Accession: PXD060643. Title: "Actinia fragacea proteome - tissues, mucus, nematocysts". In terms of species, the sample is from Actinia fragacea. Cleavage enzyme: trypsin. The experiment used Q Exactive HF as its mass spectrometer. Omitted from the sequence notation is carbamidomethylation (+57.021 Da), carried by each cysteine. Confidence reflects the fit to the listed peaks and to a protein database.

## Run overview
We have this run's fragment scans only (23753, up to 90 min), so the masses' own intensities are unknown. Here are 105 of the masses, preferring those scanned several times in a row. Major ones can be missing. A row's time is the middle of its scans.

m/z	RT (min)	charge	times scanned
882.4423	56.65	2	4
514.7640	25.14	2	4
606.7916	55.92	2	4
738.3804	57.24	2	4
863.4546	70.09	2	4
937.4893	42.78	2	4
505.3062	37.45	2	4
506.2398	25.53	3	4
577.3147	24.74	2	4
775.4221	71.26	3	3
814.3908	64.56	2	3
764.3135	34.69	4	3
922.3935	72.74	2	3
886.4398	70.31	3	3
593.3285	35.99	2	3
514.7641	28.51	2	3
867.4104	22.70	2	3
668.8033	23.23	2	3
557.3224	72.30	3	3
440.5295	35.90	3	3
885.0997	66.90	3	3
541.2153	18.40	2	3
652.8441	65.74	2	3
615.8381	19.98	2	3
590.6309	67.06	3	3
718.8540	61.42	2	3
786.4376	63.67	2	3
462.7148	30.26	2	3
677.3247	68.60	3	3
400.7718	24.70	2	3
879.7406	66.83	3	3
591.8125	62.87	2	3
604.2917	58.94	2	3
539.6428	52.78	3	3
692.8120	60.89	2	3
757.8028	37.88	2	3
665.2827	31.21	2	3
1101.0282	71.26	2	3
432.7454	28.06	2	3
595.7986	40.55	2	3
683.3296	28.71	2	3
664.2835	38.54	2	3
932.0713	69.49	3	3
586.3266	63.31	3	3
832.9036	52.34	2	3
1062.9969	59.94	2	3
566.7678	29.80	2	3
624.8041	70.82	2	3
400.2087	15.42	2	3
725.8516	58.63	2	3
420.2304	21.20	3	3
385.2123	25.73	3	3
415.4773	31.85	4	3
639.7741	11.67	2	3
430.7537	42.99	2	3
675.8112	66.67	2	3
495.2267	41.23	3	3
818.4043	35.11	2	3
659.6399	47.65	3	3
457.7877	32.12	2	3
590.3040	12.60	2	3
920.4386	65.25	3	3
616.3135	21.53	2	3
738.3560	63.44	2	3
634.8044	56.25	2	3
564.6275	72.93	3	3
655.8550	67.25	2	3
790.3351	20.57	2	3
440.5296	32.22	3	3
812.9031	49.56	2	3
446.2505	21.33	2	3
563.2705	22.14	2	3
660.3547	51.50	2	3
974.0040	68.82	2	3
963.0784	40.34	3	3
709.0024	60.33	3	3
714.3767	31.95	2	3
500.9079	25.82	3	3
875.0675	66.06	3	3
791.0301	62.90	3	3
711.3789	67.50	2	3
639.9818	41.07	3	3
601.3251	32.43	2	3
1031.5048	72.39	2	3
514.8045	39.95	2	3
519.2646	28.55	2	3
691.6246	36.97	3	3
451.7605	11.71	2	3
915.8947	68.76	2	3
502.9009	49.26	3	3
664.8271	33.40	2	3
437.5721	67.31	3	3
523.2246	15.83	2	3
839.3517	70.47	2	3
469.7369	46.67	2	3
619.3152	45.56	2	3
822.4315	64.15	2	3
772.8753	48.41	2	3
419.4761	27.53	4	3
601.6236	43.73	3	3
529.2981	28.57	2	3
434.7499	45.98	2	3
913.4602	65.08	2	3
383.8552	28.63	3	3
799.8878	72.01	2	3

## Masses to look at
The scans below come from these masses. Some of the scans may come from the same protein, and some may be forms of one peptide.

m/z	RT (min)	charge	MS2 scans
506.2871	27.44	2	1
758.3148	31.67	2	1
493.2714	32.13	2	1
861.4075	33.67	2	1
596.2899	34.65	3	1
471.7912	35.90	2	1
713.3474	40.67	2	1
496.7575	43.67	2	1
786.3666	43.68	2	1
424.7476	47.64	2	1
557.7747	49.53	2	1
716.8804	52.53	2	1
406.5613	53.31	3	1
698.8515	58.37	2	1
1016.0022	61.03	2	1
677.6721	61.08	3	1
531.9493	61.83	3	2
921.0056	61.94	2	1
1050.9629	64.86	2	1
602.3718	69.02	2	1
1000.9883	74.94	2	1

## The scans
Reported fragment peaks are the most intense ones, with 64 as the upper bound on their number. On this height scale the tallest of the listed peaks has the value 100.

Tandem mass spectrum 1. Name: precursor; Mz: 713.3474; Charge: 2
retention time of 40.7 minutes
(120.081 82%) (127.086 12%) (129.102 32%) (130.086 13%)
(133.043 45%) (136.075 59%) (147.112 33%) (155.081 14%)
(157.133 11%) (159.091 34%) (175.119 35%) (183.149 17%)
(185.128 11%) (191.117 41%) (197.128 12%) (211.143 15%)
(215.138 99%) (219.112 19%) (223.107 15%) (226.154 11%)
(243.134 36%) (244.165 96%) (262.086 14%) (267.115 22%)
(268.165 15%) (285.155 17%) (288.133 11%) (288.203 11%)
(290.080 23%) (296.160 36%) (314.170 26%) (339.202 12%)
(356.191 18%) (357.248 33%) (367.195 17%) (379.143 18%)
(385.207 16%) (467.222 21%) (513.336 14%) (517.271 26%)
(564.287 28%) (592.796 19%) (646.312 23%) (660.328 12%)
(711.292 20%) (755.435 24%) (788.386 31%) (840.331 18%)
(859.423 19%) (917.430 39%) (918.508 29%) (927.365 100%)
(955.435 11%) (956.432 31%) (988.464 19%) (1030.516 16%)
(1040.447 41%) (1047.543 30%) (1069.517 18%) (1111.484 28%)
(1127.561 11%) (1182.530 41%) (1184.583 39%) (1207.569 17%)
Annotation: y1 +K 147.112, y2 +P 244.165, y3 +L 357.248, y5 +GV 513.336, y7 +NQ 755.435, y8 +Y 918.508, y9 +E 1047.543, y10 +C 1207.569, b2 +FA 219.112, b3 +C 379.143, b10 1182.530, y1-H2O 129.102, y1-NH3 130.086, y2-H2O 226.154, y9-NH3 1030.516, a2 191.117, internal QGV 285.155, F immonium 120.081, C(cam) immonium 133.043, Y immonium 136.075
Suggested sequence: FACEYNQGVLPK, firm
From: Complement component 1 Q subcomponent-binding protein, mitochondrial-like (LOC116287896, A0A6P8H4V5, Actinia tenebrosa)

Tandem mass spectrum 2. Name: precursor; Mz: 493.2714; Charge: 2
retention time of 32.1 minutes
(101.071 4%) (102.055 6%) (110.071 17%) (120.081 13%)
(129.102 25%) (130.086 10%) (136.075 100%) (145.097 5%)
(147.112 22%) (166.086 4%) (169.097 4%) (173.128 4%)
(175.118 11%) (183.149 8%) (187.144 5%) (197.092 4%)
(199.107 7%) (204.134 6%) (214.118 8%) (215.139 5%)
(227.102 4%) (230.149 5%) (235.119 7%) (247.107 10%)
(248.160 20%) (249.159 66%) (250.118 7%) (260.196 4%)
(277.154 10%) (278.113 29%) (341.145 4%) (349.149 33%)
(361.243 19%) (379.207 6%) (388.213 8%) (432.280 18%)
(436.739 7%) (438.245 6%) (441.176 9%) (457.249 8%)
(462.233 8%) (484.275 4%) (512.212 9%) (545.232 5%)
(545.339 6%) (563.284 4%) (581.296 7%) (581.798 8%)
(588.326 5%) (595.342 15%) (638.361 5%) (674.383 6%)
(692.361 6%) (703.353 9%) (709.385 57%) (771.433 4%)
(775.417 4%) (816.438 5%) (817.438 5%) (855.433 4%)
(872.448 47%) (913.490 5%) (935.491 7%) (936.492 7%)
Annotation: y1 +K 147.112, y2 +T 248.160, y3 +L 361.243, y4 +A 432.280, y5 +Y 595.342, y6 +N 709.385, y7 +Y 872.448, b2 +IY 277.154, y1-H2O 129.102, y1-NH3 130.086, y2-H2O 230.149, y6-NH3 692.361, a2 249.159, internal LT-CO 187.144, internal LT 215.139, internal YN-CO 250.118, internal YN 278.113, internal NYA 349.149, internal YNY 441.176, internal NYAL 462.233, internal YNYA 512.212, Y immonium 136.075
Suggested sequence: IYNYALTK, firm
From: Uncharacterized protein LOC116289442 (LOC116289442, A0A6P8H761, Actinia tenebrosa)

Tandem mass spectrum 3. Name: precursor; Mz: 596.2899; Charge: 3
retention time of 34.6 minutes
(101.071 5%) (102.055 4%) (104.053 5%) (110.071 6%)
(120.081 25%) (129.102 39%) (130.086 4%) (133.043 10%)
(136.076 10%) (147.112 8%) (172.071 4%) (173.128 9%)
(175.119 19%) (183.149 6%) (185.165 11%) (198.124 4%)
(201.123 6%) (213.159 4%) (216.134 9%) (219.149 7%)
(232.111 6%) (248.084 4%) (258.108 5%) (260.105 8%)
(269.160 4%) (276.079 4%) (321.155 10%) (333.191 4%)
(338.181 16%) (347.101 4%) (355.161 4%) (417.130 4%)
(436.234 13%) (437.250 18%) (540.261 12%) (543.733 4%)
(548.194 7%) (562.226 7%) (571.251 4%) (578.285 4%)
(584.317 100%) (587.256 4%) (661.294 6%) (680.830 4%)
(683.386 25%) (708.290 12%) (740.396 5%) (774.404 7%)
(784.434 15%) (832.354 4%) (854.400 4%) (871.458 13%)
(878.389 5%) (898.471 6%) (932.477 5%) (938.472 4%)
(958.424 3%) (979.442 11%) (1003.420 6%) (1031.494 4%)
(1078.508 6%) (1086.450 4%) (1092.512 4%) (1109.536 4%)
Annotation: y1 +R 175.119, y2 +Y 338.181, y3 +V 437.250, y4 +F 584.317, y5 +V 683.386, y6 +T 784.434, y7 +N 898.471, b2 +SK 216.134, b5 +ADC 562.226, b6 +V 661.294, b8 +GN 832.354, b10 +GN 1003.420, y2-NH3 321.155, y8-NH3 938.472, y10-NH3 1109.536, b2-H2O 198.124, b3-H2O 269.160, b11-H2O 1086.450, b11-H2O++ 543.733, internal GN 172.071, internal TV-CO 173.128, internal TV 201.123, internal CV-CO 232.111, internal CV 260.105, internal ADC 347.101, F immonium 120.081, C(cam) immonium 133.043, Y immonium 136.076
Suggested sequence: SKADCVGNGNTVFVYR, firm
From: Uncharacterized protein LOC116308508 (LOC116308508, A0A6P8JEH2, Actinia tenebrosa)

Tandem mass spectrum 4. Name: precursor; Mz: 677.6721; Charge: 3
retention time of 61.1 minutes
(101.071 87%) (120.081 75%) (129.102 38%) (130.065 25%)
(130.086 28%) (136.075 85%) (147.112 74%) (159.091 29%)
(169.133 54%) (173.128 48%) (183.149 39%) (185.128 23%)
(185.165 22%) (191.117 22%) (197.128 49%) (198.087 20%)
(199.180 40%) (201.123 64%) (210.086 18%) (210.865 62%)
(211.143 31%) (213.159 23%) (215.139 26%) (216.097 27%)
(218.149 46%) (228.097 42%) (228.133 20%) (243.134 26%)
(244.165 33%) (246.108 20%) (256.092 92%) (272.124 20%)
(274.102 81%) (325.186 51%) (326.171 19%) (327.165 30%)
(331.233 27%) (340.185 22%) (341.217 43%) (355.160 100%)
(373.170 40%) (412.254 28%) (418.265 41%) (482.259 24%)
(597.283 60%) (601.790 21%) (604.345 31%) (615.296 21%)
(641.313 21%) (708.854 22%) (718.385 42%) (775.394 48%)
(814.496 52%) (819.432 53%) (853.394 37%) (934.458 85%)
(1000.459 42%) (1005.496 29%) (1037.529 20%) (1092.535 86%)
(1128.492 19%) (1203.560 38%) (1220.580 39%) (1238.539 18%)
Annotation: y1 +K 147.112, y2 +A 218.149, y3 +I 331.233, y4 +S 418.265, y5 +W 604.345, y6 +N 718.385, y7 +T 819.432, y8 +D 934.458, y9 +A 1005.496, y10 +S 1092.535, y11 +Q 1220.580, y13++ +PV 708.854, b3 +DGT 274.102, b4 +V 373.170, b6 +IE 615.296, y1-H2O 129.102, y1-NH3 130.086, y2-NH3 201.123, y11-NH3 1203.560, y11-H2O++ 601.790, b3-H2O 256.092, b4-H2O 355.160, b6-H2O 597.283, a3 246.108, internal PV-CO 169.133, internal IA 185.128, internal VI-CO 185.165, internal PV 197.128, internal QS-H2O 198.087, internal VI 213.159, internal IE-CO 215.139, internal QS 216.097, internal VQ 228.133, internal IE 243.134, internal PVQ 325.186, internal EPV 326.171, internal IEP 340.185, Q immonium 101.071, W immonium 159.091
Suggested sequence: DGTVIEPVQSADTNWSIAK, firm
From: Proteasome subunit beta (LOC116306406, A0A6P8J431, Actinia tenebrosa)

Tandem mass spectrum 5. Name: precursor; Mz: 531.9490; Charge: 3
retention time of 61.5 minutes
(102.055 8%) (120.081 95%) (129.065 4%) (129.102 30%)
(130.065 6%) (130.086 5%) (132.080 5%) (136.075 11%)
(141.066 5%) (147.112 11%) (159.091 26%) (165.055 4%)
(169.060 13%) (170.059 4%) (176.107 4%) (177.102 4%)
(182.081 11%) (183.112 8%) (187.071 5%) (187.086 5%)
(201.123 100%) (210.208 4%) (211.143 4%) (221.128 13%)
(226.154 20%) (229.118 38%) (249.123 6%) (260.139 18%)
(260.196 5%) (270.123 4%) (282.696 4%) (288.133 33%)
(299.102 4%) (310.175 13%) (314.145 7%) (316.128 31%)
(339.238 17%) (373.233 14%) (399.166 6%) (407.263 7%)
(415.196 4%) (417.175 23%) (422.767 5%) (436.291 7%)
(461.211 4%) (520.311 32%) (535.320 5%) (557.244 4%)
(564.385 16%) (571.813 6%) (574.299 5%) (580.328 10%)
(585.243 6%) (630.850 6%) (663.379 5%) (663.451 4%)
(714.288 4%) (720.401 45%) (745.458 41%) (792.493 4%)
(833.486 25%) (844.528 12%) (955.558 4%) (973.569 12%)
Annotation: y1 +Y 182.081, y2 +K 310.175, y4 +PL 520.311, y6 +PK 745.458, y6++ 373.233, y7 +V 844.528, y7++ 422.767, y8 +E 973.569, y9++ +W 580.328, y10++ +T 630.850, b2 +EG 187.071, y8-H2O 955.558, y9-NH3++ 571.813, b2-H2O 169.060, b3-H2O 316.128, b4-H2O 417.175, a1 102.055, internal EV-CO 201.123, internal PL 211.143, internal FT-CO 221.128, internal PK 226.154, internal EV 229.118, internal FT 249.123, internal TW-CO 260.139, internal TW-H2O 270.123, internal TW 288.133, internal KPL 339.238, internal WEV 415.196, internal PKPL 436.291, internal PKPLK 564.385, F immonium 120.081, Y immonium 136.075, W immonium 159.091
Suggested sequence: EGFTWEVPKPLKY, firm
From: S-adenosylmethionine synthase (LOC116303936, A0A6P8IT70, Actinia tenebrosa)

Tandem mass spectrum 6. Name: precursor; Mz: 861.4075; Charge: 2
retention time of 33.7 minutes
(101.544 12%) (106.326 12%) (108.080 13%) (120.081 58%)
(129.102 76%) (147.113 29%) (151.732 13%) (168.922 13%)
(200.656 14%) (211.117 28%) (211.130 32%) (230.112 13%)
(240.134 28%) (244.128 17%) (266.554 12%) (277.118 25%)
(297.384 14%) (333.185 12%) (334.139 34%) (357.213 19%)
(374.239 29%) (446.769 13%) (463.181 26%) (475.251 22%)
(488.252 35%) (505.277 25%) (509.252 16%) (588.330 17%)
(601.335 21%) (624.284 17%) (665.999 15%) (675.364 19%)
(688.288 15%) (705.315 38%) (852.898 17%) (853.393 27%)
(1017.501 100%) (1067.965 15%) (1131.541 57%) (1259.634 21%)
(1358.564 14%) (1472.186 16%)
Annotation: y1 +K 147.113, y4 +EQA 475.251, y5 +L 588.330, y6 +S 675.364, y9 +PNM 1017.501, y9++ 509.252, y10 +N 1131.541, y11 +K 1259.634, b3 +DAF 334.139, b4 +E 463.181, b6 +KN 705.315, b11++ 624.284, y1-H2O 129.102, b6-NH3 688.288, precursor-NH3++ 852.898, internal FE 277.118, F immonium 120.081, precursor-NH3++ 13C 853.393
Suggested sequence: DAFEKNPNMSLEQAK, good
From: Proteasome subunit beta (LOC116306406, A0A6P8J431, Actinia tenebrosa)

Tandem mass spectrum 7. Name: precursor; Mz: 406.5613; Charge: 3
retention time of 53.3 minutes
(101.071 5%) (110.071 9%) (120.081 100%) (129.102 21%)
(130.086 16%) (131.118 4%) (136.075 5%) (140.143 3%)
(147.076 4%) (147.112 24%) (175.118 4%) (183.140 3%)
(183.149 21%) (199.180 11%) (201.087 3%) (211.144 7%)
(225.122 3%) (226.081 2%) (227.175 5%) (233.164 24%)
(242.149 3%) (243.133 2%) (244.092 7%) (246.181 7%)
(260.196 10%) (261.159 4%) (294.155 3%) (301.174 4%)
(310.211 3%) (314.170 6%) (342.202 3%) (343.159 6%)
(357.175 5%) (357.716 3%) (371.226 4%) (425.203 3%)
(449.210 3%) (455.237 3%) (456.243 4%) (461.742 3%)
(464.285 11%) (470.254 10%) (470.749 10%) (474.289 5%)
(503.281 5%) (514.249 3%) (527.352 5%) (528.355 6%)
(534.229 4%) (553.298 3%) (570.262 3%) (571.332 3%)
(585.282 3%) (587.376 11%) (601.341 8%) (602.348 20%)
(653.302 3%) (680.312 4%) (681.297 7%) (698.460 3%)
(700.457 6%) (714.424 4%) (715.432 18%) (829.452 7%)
Annotation: y1 +K 147.112, y2 +I 260.196, y4 +GF 464.285, y5 +H 601.341, y5++ 301.174, y6 +L 714.424, y6++ 357.716, y7 +D 829.452, b2 +FL 261.159, y1-H2O 129.102, y1-NH3 130.086, y8-H2O++ 470.254, y8-NH3++ 470.749, a2 233.164, internal LQ 242.149, internal QD 244.092, internal LQD 357.175, internal LHGF 455.237, Q immonium 101.071, H immonium 110.071, F immonium 120.081
Suggested sequence: FLQDLHGFIK, firm
From: Complement component 1 Q subcomponent-binding protein, mitochondrial-like (LOC116287896, A0A6P8H4V5, Actinia tenebrosa)

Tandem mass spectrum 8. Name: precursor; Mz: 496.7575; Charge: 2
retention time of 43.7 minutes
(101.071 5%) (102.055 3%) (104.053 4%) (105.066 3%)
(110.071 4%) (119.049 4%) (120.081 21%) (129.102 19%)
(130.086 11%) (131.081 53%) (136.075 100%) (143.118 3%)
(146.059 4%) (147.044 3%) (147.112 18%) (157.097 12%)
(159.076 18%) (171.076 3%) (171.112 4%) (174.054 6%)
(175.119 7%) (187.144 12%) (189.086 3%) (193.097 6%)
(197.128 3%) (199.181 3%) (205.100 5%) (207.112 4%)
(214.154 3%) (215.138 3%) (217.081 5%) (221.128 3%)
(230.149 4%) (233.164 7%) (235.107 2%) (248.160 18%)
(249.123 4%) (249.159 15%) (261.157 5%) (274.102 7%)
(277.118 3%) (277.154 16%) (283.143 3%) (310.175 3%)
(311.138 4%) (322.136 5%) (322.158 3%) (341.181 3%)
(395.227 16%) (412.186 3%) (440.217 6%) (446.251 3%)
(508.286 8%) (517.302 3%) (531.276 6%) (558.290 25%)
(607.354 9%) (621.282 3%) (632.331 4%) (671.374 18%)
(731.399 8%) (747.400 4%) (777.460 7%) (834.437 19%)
Annotation: none
Suggested sequence: none found

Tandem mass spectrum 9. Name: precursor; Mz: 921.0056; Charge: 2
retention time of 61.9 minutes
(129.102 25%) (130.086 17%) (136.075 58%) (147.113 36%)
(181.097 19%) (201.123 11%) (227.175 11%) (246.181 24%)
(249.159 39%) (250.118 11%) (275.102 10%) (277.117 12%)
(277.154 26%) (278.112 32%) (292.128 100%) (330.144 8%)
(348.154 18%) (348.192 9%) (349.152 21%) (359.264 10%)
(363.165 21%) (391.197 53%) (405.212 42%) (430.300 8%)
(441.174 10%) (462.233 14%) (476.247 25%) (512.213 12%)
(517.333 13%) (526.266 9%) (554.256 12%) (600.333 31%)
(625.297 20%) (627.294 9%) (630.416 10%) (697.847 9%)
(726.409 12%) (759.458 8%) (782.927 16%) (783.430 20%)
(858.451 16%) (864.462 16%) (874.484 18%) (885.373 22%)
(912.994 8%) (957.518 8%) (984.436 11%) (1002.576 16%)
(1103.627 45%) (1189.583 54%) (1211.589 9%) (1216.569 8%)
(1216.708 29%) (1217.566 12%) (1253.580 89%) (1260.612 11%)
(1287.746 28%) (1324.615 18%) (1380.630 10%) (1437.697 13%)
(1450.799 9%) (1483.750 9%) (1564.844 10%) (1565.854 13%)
Relative to scan 2, this peptide measures about 855.47 Da heavier. The peaks in common include scan 2's b2 and y1. Shifted by that mass: scan 2's y2 to 1103.627 (y10 here), y3 to 1216.708 (y11 here), y4 to 1287.746 (y12 here), y5 to 1450.799 (y13 here), y6 to 1564.844 (y14 here).
Annotation: y1 +K 147.113, y2 +V 246.181, y3 +L 359.264, y4 +A 430.300, y5 +S 517.333, y6 +I 630.416, y7 +E 759.458, y8 +D 874.484, y9 +K 1002.576, y10 +T 1103.627, y11 +L 1216.708, y12 +A 1287.746, y13 +Y 1450.799, y14 +N 1564.844, y14++ 782.927, y15++ +Y 864.462, b2 +IY 277.154, b3 +N 391.197, b4 +Y 554.256, b5 +A 625.297, b10 1211.589, y1-H2O 129.102, y1-NH3 130.086, b12-NH3++ 697.847, a2 249.159, a4 526.266, internal IS 201.123, internal YN-CO 250.118, internal YN 278.112, internal YAL 348.192, internal NYA 349.152, internal YNY 441.174, internal NYAL 462.233, internal YNYA 512.213, Y immonium 136.075, y14++ 13C 783.430, y14 13C 1565.854
Suggested sequence: IYNYALTKDEISALVK, firm
From: Uncharacterized protein LOC116289442 (LOC116289442, A0A6P8H761, Actinia tenebrosa)
Probable co-eluting peptide: YQILAPTAVSGQFM(+15.99)DGK, charge 2, m/z 921.46; its peaks: b2 292.128, b3 405.212, y8 885.373, y9 984.436, y12 1253.580, y13 1324.615, y14 1437.697

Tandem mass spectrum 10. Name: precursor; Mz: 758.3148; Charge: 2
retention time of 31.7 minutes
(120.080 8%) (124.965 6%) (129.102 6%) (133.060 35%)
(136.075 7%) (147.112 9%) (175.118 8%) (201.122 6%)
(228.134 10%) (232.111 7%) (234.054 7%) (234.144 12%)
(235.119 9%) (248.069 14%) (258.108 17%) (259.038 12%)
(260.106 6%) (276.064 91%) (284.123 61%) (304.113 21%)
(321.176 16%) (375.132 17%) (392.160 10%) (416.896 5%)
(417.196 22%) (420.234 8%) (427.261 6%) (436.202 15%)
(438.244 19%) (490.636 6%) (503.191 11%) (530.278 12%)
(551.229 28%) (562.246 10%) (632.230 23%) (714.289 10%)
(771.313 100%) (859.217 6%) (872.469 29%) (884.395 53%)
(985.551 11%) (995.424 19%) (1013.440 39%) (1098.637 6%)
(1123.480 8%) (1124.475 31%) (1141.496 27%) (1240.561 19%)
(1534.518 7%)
Annotation: y1 +K 147.112, y2 +S 234.144, y3 +S 321.176, y4 +D 436.202, y5 +D 551.229, y6 +Y 714.289, y7 +G 771.313, y8 +I 884.395, y9 +Q(+0.98) 1013.440, y10 +Q 1141.496, y11 +V 1240.561, b2 +DC 276.064, b3 +V 375.132, b4 +Q 503.191, b5 +Q(+0.98) 632.230, y1-H2O 129.102, y9-H2O 995.424, y10-H2O 1123.480, y10-NH3 1124.475, y10-H2O++ 562.246, a2 248.069, internal VQ 228.134, internal CV-CO 232.111, internal QQ(+0.98) 258.108, internal CV 260.106, Y immonium 136.075
Suggested sequence: DCVQQ(+0.98)IGYDDSSK, firm
From: S-adenosylmethionine synthase (LOC116303936, A0A6P8IT70, Actinia tenebrosa)

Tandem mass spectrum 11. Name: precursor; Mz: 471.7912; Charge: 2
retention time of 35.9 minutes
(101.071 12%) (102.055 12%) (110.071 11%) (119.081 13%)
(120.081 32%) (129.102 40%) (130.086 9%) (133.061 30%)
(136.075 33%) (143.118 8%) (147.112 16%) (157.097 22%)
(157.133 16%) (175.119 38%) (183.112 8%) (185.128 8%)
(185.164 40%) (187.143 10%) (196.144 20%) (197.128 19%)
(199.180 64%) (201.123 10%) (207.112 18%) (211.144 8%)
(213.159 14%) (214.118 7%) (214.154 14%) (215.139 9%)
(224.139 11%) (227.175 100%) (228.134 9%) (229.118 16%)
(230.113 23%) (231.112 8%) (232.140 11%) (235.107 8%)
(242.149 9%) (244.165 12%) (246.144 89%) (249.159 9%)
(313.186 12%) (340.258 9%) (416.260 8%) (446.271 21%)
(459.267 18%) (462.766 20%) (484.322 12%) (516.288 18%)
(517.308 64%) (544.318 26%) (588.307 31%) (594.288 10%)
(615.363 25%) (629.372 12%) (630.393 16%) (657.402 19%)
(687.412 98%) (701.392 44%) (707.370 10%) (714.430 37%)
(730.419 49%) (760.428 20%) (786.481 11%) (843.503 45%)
Annotation: y1 +R 175.119, y4 +AVT 446.271, y5 +A 517.308, y6 +I 630.393, y7 +G 687.412, y8 +V 786.481, y9 +G 843.503, b2 +VG 157.097, b4 +VG 313.186, a2 129.102, internal GVG 214.118, internal GIA 242.149
Suggested sequence: VGVGIAAVTR, firm
From: Uncharacterized protein LOC116288443 (LOC116288443, A0A6P8H6H6, Actinia tenebrosa)

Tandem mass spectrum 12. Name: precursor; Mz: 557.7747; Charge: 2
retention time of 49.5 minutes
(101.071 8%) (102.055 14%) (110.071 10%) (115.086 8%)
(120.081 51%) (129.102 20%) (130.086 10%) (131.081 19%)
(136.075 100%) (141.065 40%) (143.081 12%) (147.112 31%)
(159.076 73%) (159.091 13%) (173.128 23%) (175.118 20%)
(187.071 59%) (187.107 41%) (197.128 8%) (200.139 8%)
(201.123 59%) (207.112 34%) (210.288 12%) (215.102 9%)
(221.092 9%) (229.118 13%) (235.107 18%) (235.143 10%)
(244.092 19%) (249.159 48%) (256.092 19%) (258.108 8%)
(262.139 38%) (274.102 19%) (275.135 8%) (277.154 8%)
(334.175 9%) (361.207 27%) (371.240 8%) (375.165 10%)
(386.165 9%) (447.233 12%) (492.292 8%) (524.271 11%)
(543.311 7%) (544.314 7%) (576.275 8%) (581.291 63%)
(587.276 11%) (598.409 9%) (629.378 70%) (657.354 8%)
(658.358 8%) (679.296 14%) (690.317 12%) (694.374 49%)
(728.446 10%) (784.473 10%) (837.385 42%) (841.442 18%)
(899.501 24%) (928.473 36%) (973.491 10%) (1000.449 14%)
Annotation: y1 +K 147.112, y2 +D 262.139, y3 +V 361.207, y4 +Y 524.271, y5 +G 581.291, y6 +L 694.374, y7 +F 841.442, y8 +S 928.473, b2 +GE 187.071, b3 +S 274.102, y1-H2O 129.102, y1-NH3 130.086, b3-H2O 256.092, a2 159.076, internal VD-CO 187.107, internal SF-CO 207.112, internal VD 215.102, internal GY 221.092, internal SF 235.107, internal LGY 334.175, E immonium 102.055, F immonium 120.081, Y immonium 136.075
Suggested sequence: GESFLGYVDK, firm
From: Proteasome subunit beta (LOC116306406, A0A6P8J431, Actinia tenebrosa)

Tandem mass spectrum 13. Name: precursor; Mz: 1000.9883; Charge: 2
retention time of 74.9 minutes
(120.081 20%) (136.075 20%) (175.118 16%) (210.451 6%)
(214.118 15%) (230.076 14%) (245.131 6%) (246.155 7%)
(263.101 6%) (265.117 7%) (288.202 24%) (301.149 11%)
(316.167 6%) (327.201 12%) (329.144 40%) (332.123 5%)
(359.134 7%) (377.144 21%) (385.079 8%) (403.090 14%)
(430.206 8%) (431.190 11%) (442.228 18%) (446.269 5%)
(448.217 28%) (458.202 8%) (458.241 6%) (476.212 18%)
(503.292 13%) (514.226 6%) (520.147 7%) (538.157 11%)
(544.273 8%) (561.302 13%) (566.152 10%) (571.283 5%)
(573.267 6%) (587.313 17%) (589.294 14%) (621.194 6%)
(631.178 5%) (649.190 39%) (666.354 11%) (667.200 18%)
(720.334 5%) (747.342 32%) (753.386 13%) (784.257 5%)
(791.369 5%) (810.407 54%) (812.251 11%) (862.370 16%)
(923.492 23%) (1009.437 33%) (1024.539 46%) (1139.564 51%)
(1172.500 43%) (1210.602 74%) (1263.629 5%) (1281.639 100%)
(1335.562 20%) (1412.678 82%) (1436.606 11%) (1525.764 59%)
Annotation: y1 +R 175.118, y2 +A 246.155, y4 +SL 446.269, y5 +G 503.292, y6 +Y 666.354, y7 +S 753.386, y8 +G 810.407, y9 +L 923.492, y10 +T 1024.539, y11 +D 1139.564, y12 +A 1210.602, y13 +A 1281.639, y14 +M 1412.678, y15 +L 1525.764, b2 +FD 263.101, b4 +GG 377.144, b5 +V 476.212, b6 +L 589.294, b7 +M 720.334, b8 +A 791.369, y13-H2O 1263.629, b4-H2O 359.134, b5-H2O 458.202, b6-H2O 571.283, a5 448.217, a6 561.302, internal GGV 214.118, internal DGG 230.076, internal LM 245.131, internal LMA 316.167, internal GGVL 327.201, internal DGGV 329.144, F immonium 120.081, Y immonium 136.075
Suggested sequence: FDGGVLMAADTLGSYGSLAR, firm
From: Proteasome subunit beta (LOC116306406, A0A6P8J431, Actinia tenebrosa)

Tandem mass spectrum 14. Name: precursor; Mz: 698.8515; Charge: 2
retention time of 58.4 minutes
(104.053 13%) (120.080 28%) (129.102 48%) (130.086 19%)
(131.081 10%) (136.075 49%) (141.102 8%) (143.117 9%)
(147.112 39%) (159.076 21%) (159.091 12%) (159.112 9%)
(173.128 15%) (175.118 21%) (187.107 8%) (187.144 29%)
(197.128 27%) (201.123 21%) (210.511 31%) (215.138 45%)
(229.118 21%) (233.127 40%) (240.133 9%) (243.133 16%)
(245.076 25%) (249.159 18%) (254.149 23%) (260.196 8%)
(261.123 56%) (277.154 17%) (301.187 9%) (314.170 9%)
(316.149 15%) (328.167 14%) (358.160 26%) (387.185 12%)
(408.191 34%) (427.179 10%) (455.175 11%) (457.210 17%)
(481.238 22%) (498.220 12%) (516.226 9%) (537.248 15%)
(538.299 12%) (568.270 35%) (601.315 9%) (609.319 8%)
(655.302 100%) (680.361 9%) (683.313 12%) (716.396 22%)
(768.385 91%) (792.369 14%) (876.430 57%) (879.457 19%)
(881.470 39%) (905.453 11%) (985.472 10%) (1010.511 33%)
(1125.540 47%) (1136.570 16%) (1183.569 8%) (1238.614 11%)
Annotation: y1 +K 147.112, y4 +GNY 481.238, y5 +S 568.270, y6 +S 655.302, y7 +L 768.385, y8 +L 881.470, y9 +E 1010.511, y10 +D 1125.540, y11 +L 1238.614, b2 +AS 159.076, b4 +LD 387.185, b5 +E 516.226, y1-H2O 129.102, y1-NH3 130.086, b3-H2O 254.149, b5-H2O 498.220, a2 131.081, internal SLD 316.149, internal LDE 358.160, Y immonium 136.075
Suggested sequence: ASLDELLSSGNYK, firm
From: Uncharacterized protein LOC116287451 (LOC116287451, A0A6P8H310, Actinia tenebrosa)

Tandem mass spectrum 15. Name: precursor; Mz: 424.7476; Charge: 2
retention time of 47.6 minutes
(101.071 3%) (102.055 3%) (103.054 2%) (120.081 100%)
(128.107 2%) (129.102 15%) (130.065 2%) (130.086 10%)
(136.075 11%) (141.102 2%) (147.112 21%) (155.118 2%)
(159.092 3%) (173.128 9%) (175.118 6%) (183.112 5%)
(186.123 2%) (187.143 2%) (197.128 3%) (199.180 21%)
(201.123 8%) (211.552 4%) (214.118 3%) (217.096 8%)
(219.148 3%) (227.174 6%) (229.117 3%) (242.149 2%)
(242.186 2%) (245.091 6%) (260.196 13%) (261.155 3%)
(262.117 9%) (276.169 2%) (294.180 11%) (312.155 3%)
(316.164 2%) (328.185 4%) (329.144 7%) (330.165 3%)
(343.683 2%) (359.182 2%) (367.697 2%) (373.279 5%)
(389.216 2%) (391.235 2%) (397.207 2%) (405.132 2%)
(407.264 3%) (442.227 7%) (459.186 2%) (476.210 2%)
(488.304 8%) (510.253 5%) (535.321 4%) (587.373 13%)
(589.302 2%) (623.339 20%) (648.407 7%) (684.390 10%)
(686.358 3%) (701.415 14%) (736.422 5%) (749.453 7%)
Annotation: y1 +K 147.112, y2 +I 260.196, y3 +I 373.279, y4 +D 488.304, y5 +V 587.373, y6 +N 701.415, b2 +FN 262.117, b4 +VD 476.210, b5 +I 589.302, y1-H2O 129.102, y1-NH3 130.086, y2-H2O 242.186, y6-NH3 684.390, b2-NH3 245.091, b4-NH3 459.186, internal NV-CO 186.123, internal II-CO 199.180, internal DI-CO 201.123, internal NV 214.118, internal II 227.174, internal DI 229.117, internal VDI 328.185, internal NVD 329.144, internal NVDI 442.227, F immonium 120.081
Suggested sequence: FNVDIIK, firm
From: Complement component 1 Q subcomponent-binding protein, mitochondrial-like (LOC116287896, A0A6P8H4V5, Actinia tenebrosa)

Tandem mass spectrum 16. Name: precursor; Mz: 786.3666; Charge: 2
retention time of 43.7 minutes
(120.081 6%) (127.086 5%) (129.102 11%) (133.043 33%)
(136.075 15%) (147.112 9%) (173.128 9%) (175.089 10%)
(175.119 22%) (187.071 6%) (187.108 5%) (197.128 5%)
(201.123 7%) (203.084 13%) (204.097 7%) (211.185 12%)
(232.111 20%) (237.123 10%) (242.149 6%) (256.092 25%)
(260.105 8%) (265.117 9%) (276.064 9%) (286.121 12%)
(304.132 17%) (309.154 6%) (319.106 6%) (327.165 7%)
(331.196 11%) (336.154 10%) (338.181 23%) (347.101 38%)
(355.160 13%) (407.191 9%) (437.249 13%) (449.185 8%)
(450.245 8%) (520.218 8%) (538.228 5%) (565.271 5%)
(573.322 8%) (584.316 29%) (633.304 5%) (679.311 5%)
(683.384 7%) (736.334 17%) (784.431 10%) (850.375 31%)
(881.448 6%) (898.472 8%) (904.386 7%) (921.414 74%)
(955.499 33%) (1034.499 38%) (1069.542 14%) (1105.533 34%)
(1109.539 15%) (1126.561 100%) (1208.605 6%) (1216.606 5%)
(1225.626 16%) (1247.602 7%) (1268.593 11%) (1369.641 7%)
Against scan 3, the neutral mass is about 215.13 Da lighter. The peaks in common include scan 3's y1, y2, y3, y4, y5, y6 and y7. Shifted by that mass: scan 3's b5 to 347.101 (b3 here).
Annotation: y1 +R 175.119, y2 +Y 338.181, y3 +V 437.249, y4 +F 584.316, y5 +V 683.384, y6 +T 784.431, y7 +N 898.472, y8 +G 955.499, y9 +N 1069.542, y10 +G 1126.561, y11 +V 1225.626, b2 +AD 187.071, b3 +C 347.101, y7-NH3 881.448, y10-NH3 1109.539, y11-NH3 1208.605, a3 319.106, F immonium 120.081, C(cam) immonium 133.043, Y immonium 136.075
Suggested sequence: ADCVGNGNTVFVYR, firm
From: Uncharacterized protein LOC116308508 (LOC116308508, A0A6P8JEH2, Actinia tenebrosa)

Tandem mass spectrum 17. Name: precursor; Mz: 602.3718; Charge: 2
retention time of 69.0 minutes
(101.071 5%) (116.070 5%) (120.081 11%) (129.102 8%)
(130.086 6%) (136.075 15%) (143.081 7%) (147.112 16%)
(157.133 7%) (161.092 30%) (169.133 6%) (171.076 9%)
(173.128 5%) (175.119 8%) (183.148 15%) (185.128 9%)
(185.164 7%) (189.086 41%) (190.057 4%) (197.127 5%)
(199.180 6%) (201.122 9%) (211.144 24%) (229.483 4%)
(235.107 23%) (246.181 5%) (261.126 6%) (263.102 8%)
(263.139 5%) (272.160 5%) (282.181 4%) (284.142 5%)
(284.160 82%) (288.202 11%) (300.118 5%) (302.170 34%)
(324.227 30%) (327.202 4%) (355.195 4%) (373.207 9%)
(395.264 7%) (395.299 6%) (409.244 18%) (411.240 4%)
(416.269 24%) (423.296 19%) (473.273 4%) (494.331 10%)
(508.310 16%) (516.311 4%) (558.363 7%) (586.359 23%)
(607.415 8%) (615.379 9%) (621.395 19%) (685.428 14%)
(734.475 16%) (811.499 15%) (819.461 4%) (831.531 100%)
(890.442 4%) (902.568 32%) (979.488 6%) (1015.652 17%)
Annotation: y1 +K 147.112, y2 +V 246.181, y3 +Y 409.244, y4 +V 508.310, y5 +L 621.395, y6 +L 734.475, y7 +P 831.531, y7++ 416.269, y8 +A 902.568, y9 +L 1015.652, b2 +TS 189.086, b3 +L 302.170, b4 +A 373.207, y1-H2O 129.102, y1-NH3 130.086, b2-H2O 171.076, b3-H2O 284.160, b4-H2O 355.195, a2 161.092, internal LA-CO 157.133, internal SL-CO 173.128, internal PL-CO 183.148, internal LA 185.128, internal SL 201.122, internal PL 211.144, internal VY 263.139, internal SLA 272.160, internal LAP 282.181, internal PLL 324.227, internal LAPL 395.264, internal PLLV 423.296, internal PLLVY 586.359, internal PLLVYV 685.428, Y immonium 136.075
Suggested sequence: TSLAPLLVYVK, firm
From: Voltage-dependent L-type calcium channel subunit beta-1-like isoform X1 (LOC116298972, A0A6P8I842, Actinia tenebrosa)

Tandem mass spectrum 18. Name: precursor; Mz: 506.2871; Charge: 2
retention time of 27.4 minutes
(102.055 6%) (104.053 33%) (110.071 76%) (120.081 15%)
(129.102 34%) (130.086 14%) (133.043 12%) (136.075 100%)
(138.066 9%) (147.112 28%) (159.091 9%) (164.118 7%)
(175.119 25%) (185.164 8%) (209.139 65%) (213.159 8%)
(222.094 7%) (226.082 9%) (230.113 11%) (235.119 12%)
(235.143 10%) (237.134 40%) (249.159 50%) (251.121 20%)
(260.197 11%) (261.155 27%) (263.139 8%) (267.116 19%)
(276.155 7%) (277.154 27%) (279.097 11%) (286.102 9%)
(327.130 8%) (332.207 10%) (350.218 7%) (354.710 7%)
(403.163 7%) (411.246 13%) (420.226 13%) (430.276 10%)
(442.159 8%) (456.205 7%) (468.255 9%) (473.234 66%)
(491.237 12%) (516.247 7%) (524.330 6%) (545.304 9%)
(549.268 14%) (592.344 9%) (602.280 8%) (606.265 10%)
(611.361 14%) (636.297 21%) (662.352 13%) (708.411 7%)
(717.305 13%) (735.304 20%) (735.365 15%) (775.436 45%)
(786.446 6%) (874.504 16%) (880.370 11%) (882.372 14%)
Annotation: y1 +K 147.112, y2 +L 260.197, y3 +C 420.226, y4 +E 549.268, y5 +I 662.352, y6 +I 775.436, y7 +V 874.504, b2 +HV 237.134, b3 +I 350.218, b5 +IE 592.344, y1-H2O 129.102, y1-NH3 130.086, b3-H2O 332.207, a2 209.139, internal IEC 403.163, internal IIEC 516.247, E immonium 102.055, H immonium 110.071, C(cam) immonium 133.043
Suggested sequence: HVIIECLK, firm
From: Proteasome subunit beta (LOC116306406, A0A6P8J431, Actinia tenebrosa)
Probable co-eluting peptide: MFEDGQMR, charge 2, m/z 507.21; its peaks: y1 175.119, y4 491.237, y5 606.265, y6 735.304, y7 882.372

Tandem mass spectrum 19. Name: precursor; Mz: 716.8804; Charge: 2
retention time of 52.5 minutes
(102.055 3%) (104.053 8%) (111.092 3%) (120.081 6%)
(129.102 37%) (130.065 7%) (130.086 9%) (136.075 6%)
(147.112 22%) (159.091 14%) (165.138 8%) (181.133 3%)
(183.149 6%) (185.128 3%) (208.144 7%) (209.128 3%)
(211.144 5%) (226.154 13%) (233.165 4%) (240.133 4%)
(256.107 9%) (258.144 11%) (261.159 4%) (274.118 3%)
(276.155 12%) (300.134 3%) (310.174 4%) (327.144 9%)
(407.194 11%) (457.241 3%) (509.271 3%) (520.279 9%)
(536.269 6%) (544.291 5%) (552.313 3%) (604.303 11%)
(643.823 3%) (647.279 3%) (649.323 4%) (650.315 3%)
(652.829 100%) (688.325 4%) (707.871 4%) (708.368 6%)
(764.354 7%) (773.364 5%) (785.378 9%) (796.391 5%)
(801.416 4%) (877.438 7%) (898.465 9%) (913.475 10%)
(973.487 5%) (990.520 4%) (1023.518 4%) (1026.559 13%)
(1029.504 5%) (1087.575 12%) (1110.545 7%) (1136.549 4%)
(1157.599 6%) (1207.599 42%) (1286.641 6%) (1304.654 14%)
Annotation: y1 +K 147.112, y2 +E 276.155, y3 +M 407.194, y4 +I 520.279, y5 +E 649.323, y10 1304.654, y10++ 652.829, b7 913.475, b7++ 457.241, b8 +I 1026.559, b9 +M 1157.599, b10 +E 1286.641, b10++ 643.823, y1-H2O 129.102, y1-NH3 130.086, y2-H2O 258.144, precursor-H2O++ 707.871, precursor-NH3++ 708.368, E immonium 102.055, M immonium 104.053, W immonium 159.091
Suggested sequence: KWLDLQEIMEK, tentative

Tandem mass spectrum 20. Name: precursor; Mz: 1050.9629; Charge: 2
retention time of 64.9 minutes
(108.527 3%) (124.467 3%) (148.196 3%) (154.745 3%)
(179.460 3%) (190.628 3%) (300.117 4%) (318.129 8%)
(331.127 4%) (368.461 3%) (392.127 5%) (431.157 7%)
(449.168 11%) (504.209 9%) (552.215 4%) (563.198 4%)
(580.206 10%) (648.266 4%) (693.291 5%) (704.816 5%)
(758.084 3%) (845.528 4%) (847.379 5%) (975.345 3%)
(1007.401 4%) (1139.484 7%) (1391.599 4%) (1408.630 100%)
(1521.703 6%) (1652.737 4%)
Annotation: y7 847.379, y9 +YE 1139.484, y12 +PAT 1408.630, y12++ 704.816, y13 +I 1521.703, y14 +M 1652.737, b3 +STE 318.129, b4 +M 449.168, b5 +M 580.206, b6 +I 693.291, y12-NH3 1391.599, b3-H2O 300.117, b4-H2O 431.157, a5 552.215, internal EMM 392.127
Suggested sequence: STEMMIPATYECPAGWTR, good
From: Short-chain collagen C4-like (LOC116290707, A0A6P8HM03, Actinia tenebrosa)

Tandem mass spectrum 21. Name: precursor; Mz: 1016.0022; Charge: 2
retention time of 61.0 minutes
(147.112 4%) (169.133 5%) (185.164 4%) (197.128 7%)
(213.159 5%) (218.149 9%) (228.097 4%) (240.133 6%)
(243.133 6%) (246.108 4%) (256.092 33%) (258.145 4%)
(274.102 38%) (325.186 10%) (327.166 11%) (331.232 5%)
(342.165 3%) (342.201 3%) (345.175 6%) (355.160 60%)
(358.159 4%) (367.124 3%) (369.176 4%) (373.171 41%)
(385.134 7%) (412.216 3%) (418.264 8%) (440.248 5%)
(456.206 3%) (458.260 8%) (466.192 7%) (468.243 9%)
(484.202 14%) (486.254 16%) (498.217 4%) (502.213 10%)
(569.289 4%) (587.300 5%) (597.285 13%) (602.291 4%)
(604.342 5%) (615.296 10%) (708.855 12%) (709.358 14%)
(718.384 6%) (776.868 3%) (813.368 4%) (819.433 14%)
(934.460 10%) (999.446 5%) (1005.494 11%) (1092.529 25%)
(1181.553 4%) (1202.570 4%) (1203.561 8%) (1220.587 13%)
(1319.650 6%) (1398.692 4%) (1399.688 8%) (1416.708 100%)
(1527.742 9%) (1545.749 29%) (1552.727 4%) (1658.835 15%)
Same neutral mass as scan 4, at another charge and at about the same time. Recurring here: scan 4's y5, y6, y7, y8, y9, y10, y11 and y13++.
Annotation: y1 +K 147.112, y2 +A 218.149, y3 +I 331.232, y4 +S 418.264, y5 +W 604.342, y6 +N 718.384, y7 +T 819.433, y8 +D 934.460, y9 +A 1005.494, y10 +S 1092.529, y11 +Q 1220.587, y12 +V 1319.650, y13 +P 1416.708, y13++ 708.855, y14 +E 1545.749, y15 +I 1658.835, b3 +DGT 274.102, b4 +V 373.171, b5 +I 486.254, b6 +E 615.296, y11-H2O 1202.570, y11-NH3 1203.561, y13-H2O 1398.692, y13-NH3 1399.688, y14-H2O 1527.742, b3-H2O 256.092, b4-H2O 355.160, b5-H2O 468.243, b6-H2O 597.285, a3 246.108, a4 345.175, a5 458.260, a6 587.300, internal PV-CO 169.133, internal VI-CO 185.164, internal PV 197.128, internal VI 213.159, internal GTV-H2O 240.133, internal IE 243.133, internal GTV 258.145, internal PVQ 325.186, internal VIE 342.201, internal PVQS 412.216, y13++ 13C 709.358
Suggested sequence: DGTVIEPVQSADTNWSIAK, firm
From: Proteasome subunit beta (LOC116306406, A0A6P8J431, Actinia tenebrosa)

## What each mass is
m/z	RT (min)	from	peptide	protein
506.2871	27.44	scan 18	HVIIECLK	Proteasome subunit beta (A0A6P8J431)
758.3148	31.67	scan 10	DCVQQ(+0.98)IGYDDSSK	S-adenosylmethionine synthase (A0A6P8IT70)
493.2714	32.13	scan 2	IYNYALTK	Uncharacterized protein LOC116289442 (A0A6P8H761)
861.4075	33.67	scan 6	DAFEKNPNMSLEQAK	Proteasome subunit beta (A0A6P8J431)
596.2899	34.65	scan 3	SKADCVGNGNTVFVYR	Uncharacterized protein LOC116308508 (A0A6P8JEH2)
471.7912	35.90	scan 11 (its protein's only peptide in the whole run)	VGVGIAAVTR	Uncharacterized protein LOC116288443 (A0A6P8H6H6) (rests on one peptide)
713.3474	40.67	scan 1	FACEYNQGVLPK	Complement component 1 Q subcomponent-binding protein, mitochondrial-like (A0A6P8H4V5)
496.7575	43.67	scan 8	unlabelled	-
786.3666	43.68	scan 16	ADCVGNGNTVFVYR	Uncharacterized protein LOC116308508 (A0A6P8JEH2)
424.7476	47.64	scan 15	FNVDIIK	Complement component 1 Q subcomponent-binding protein, mitochondrial-like (A0A6P8H4V5)
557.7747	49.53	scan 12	GESFLGYVDK	Proteasome subunit beta (A0A6P8J431)
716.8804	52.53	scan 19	KWLDLQEIMEK (uncertain)	-
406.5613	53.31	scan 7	FLQDLHGFIK	Complement component 1 Q subcomponent-binding protein, mitochondrial-like (A0A6P8H4V5)
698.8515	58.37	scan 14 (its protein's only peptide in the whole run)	ASLDELLSSGNYK	Uncharacterized protein LOC116287451 (A0A6P8H310) (rests on one peptide)
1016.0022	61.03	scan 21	DGTVIEPVQSADTNWSIAK	Proteasome subunit beta (A0A6P8J431)
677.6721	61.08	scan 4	DGTVIEPVQSADTNWSIAK	Proteasome subunit beta (A0A6P8J431)
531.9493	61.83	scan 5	EGFTWEVPKPLKY	S-adenosylmethionine synthase (A0A6P8IT70)
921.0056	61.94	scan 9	IYNYALTKDEISALVK	Uncharacterized protein LOC116289442 (A0A6P8H761)
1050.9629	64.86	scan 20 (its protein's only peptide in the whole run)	STEMMIPATYECPAGWTR	Short-chain collagen C4-like (A0A6P8HM03) (rests on one peptide)
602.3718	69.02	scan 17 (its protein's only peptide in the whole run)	TSLAPLLVYVK	Voltage-dependent L-type calcium channel subunit beta-1-like isoform X1 (A0A6P8I842) (rests on one peptide)
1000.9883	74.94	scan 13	FDGGVLMAADTLGSYGSLAR	Proteasome subunit beta (A0A6P8J431)

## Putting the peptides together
- Scans 1, 7 and 15: 3 peptides of Complement component 1 Q subcomponent-binding protein, mitochondrial-like (LOC116287896, A0A6P8H4V5, Actinia tenebrosa). These scans cover residues 159-165, 173-184 and 263-272 of its 274 residues.
- Scans 2 and 9: 2 peptides of Uncharacterized protein LOC116289442 (LOC116289442, A0A6P8H761, Actinia tenebrosa). These scans cover residues 234-249 of its 320 residues.
- Scans 3 and 16: 2 peptides of Uncharacterized protein LOC116308508 (LOC116308508, A0A6P8JEH2, Actinia tenebrosa). These scans cover residues 115-130 of its 173 residues.
- Scans 4, 6, 12, 13, 18 and 21: 5 peptides of Proteasome subunit beta (LOC116306406, A0A6P8J431, Actinia tenebrosa). These scans cover residues 59-78, 161-170, 195-217 and 238-256 of its 262 residues.
- Scans 5 and 10: 2 peptides of S-adenosylmethionine synthase (LOC116303936, A0A6P8IT70, Actinia tenebrosa). These scans cover residues 78-90 and 375-387 of its 387 residues.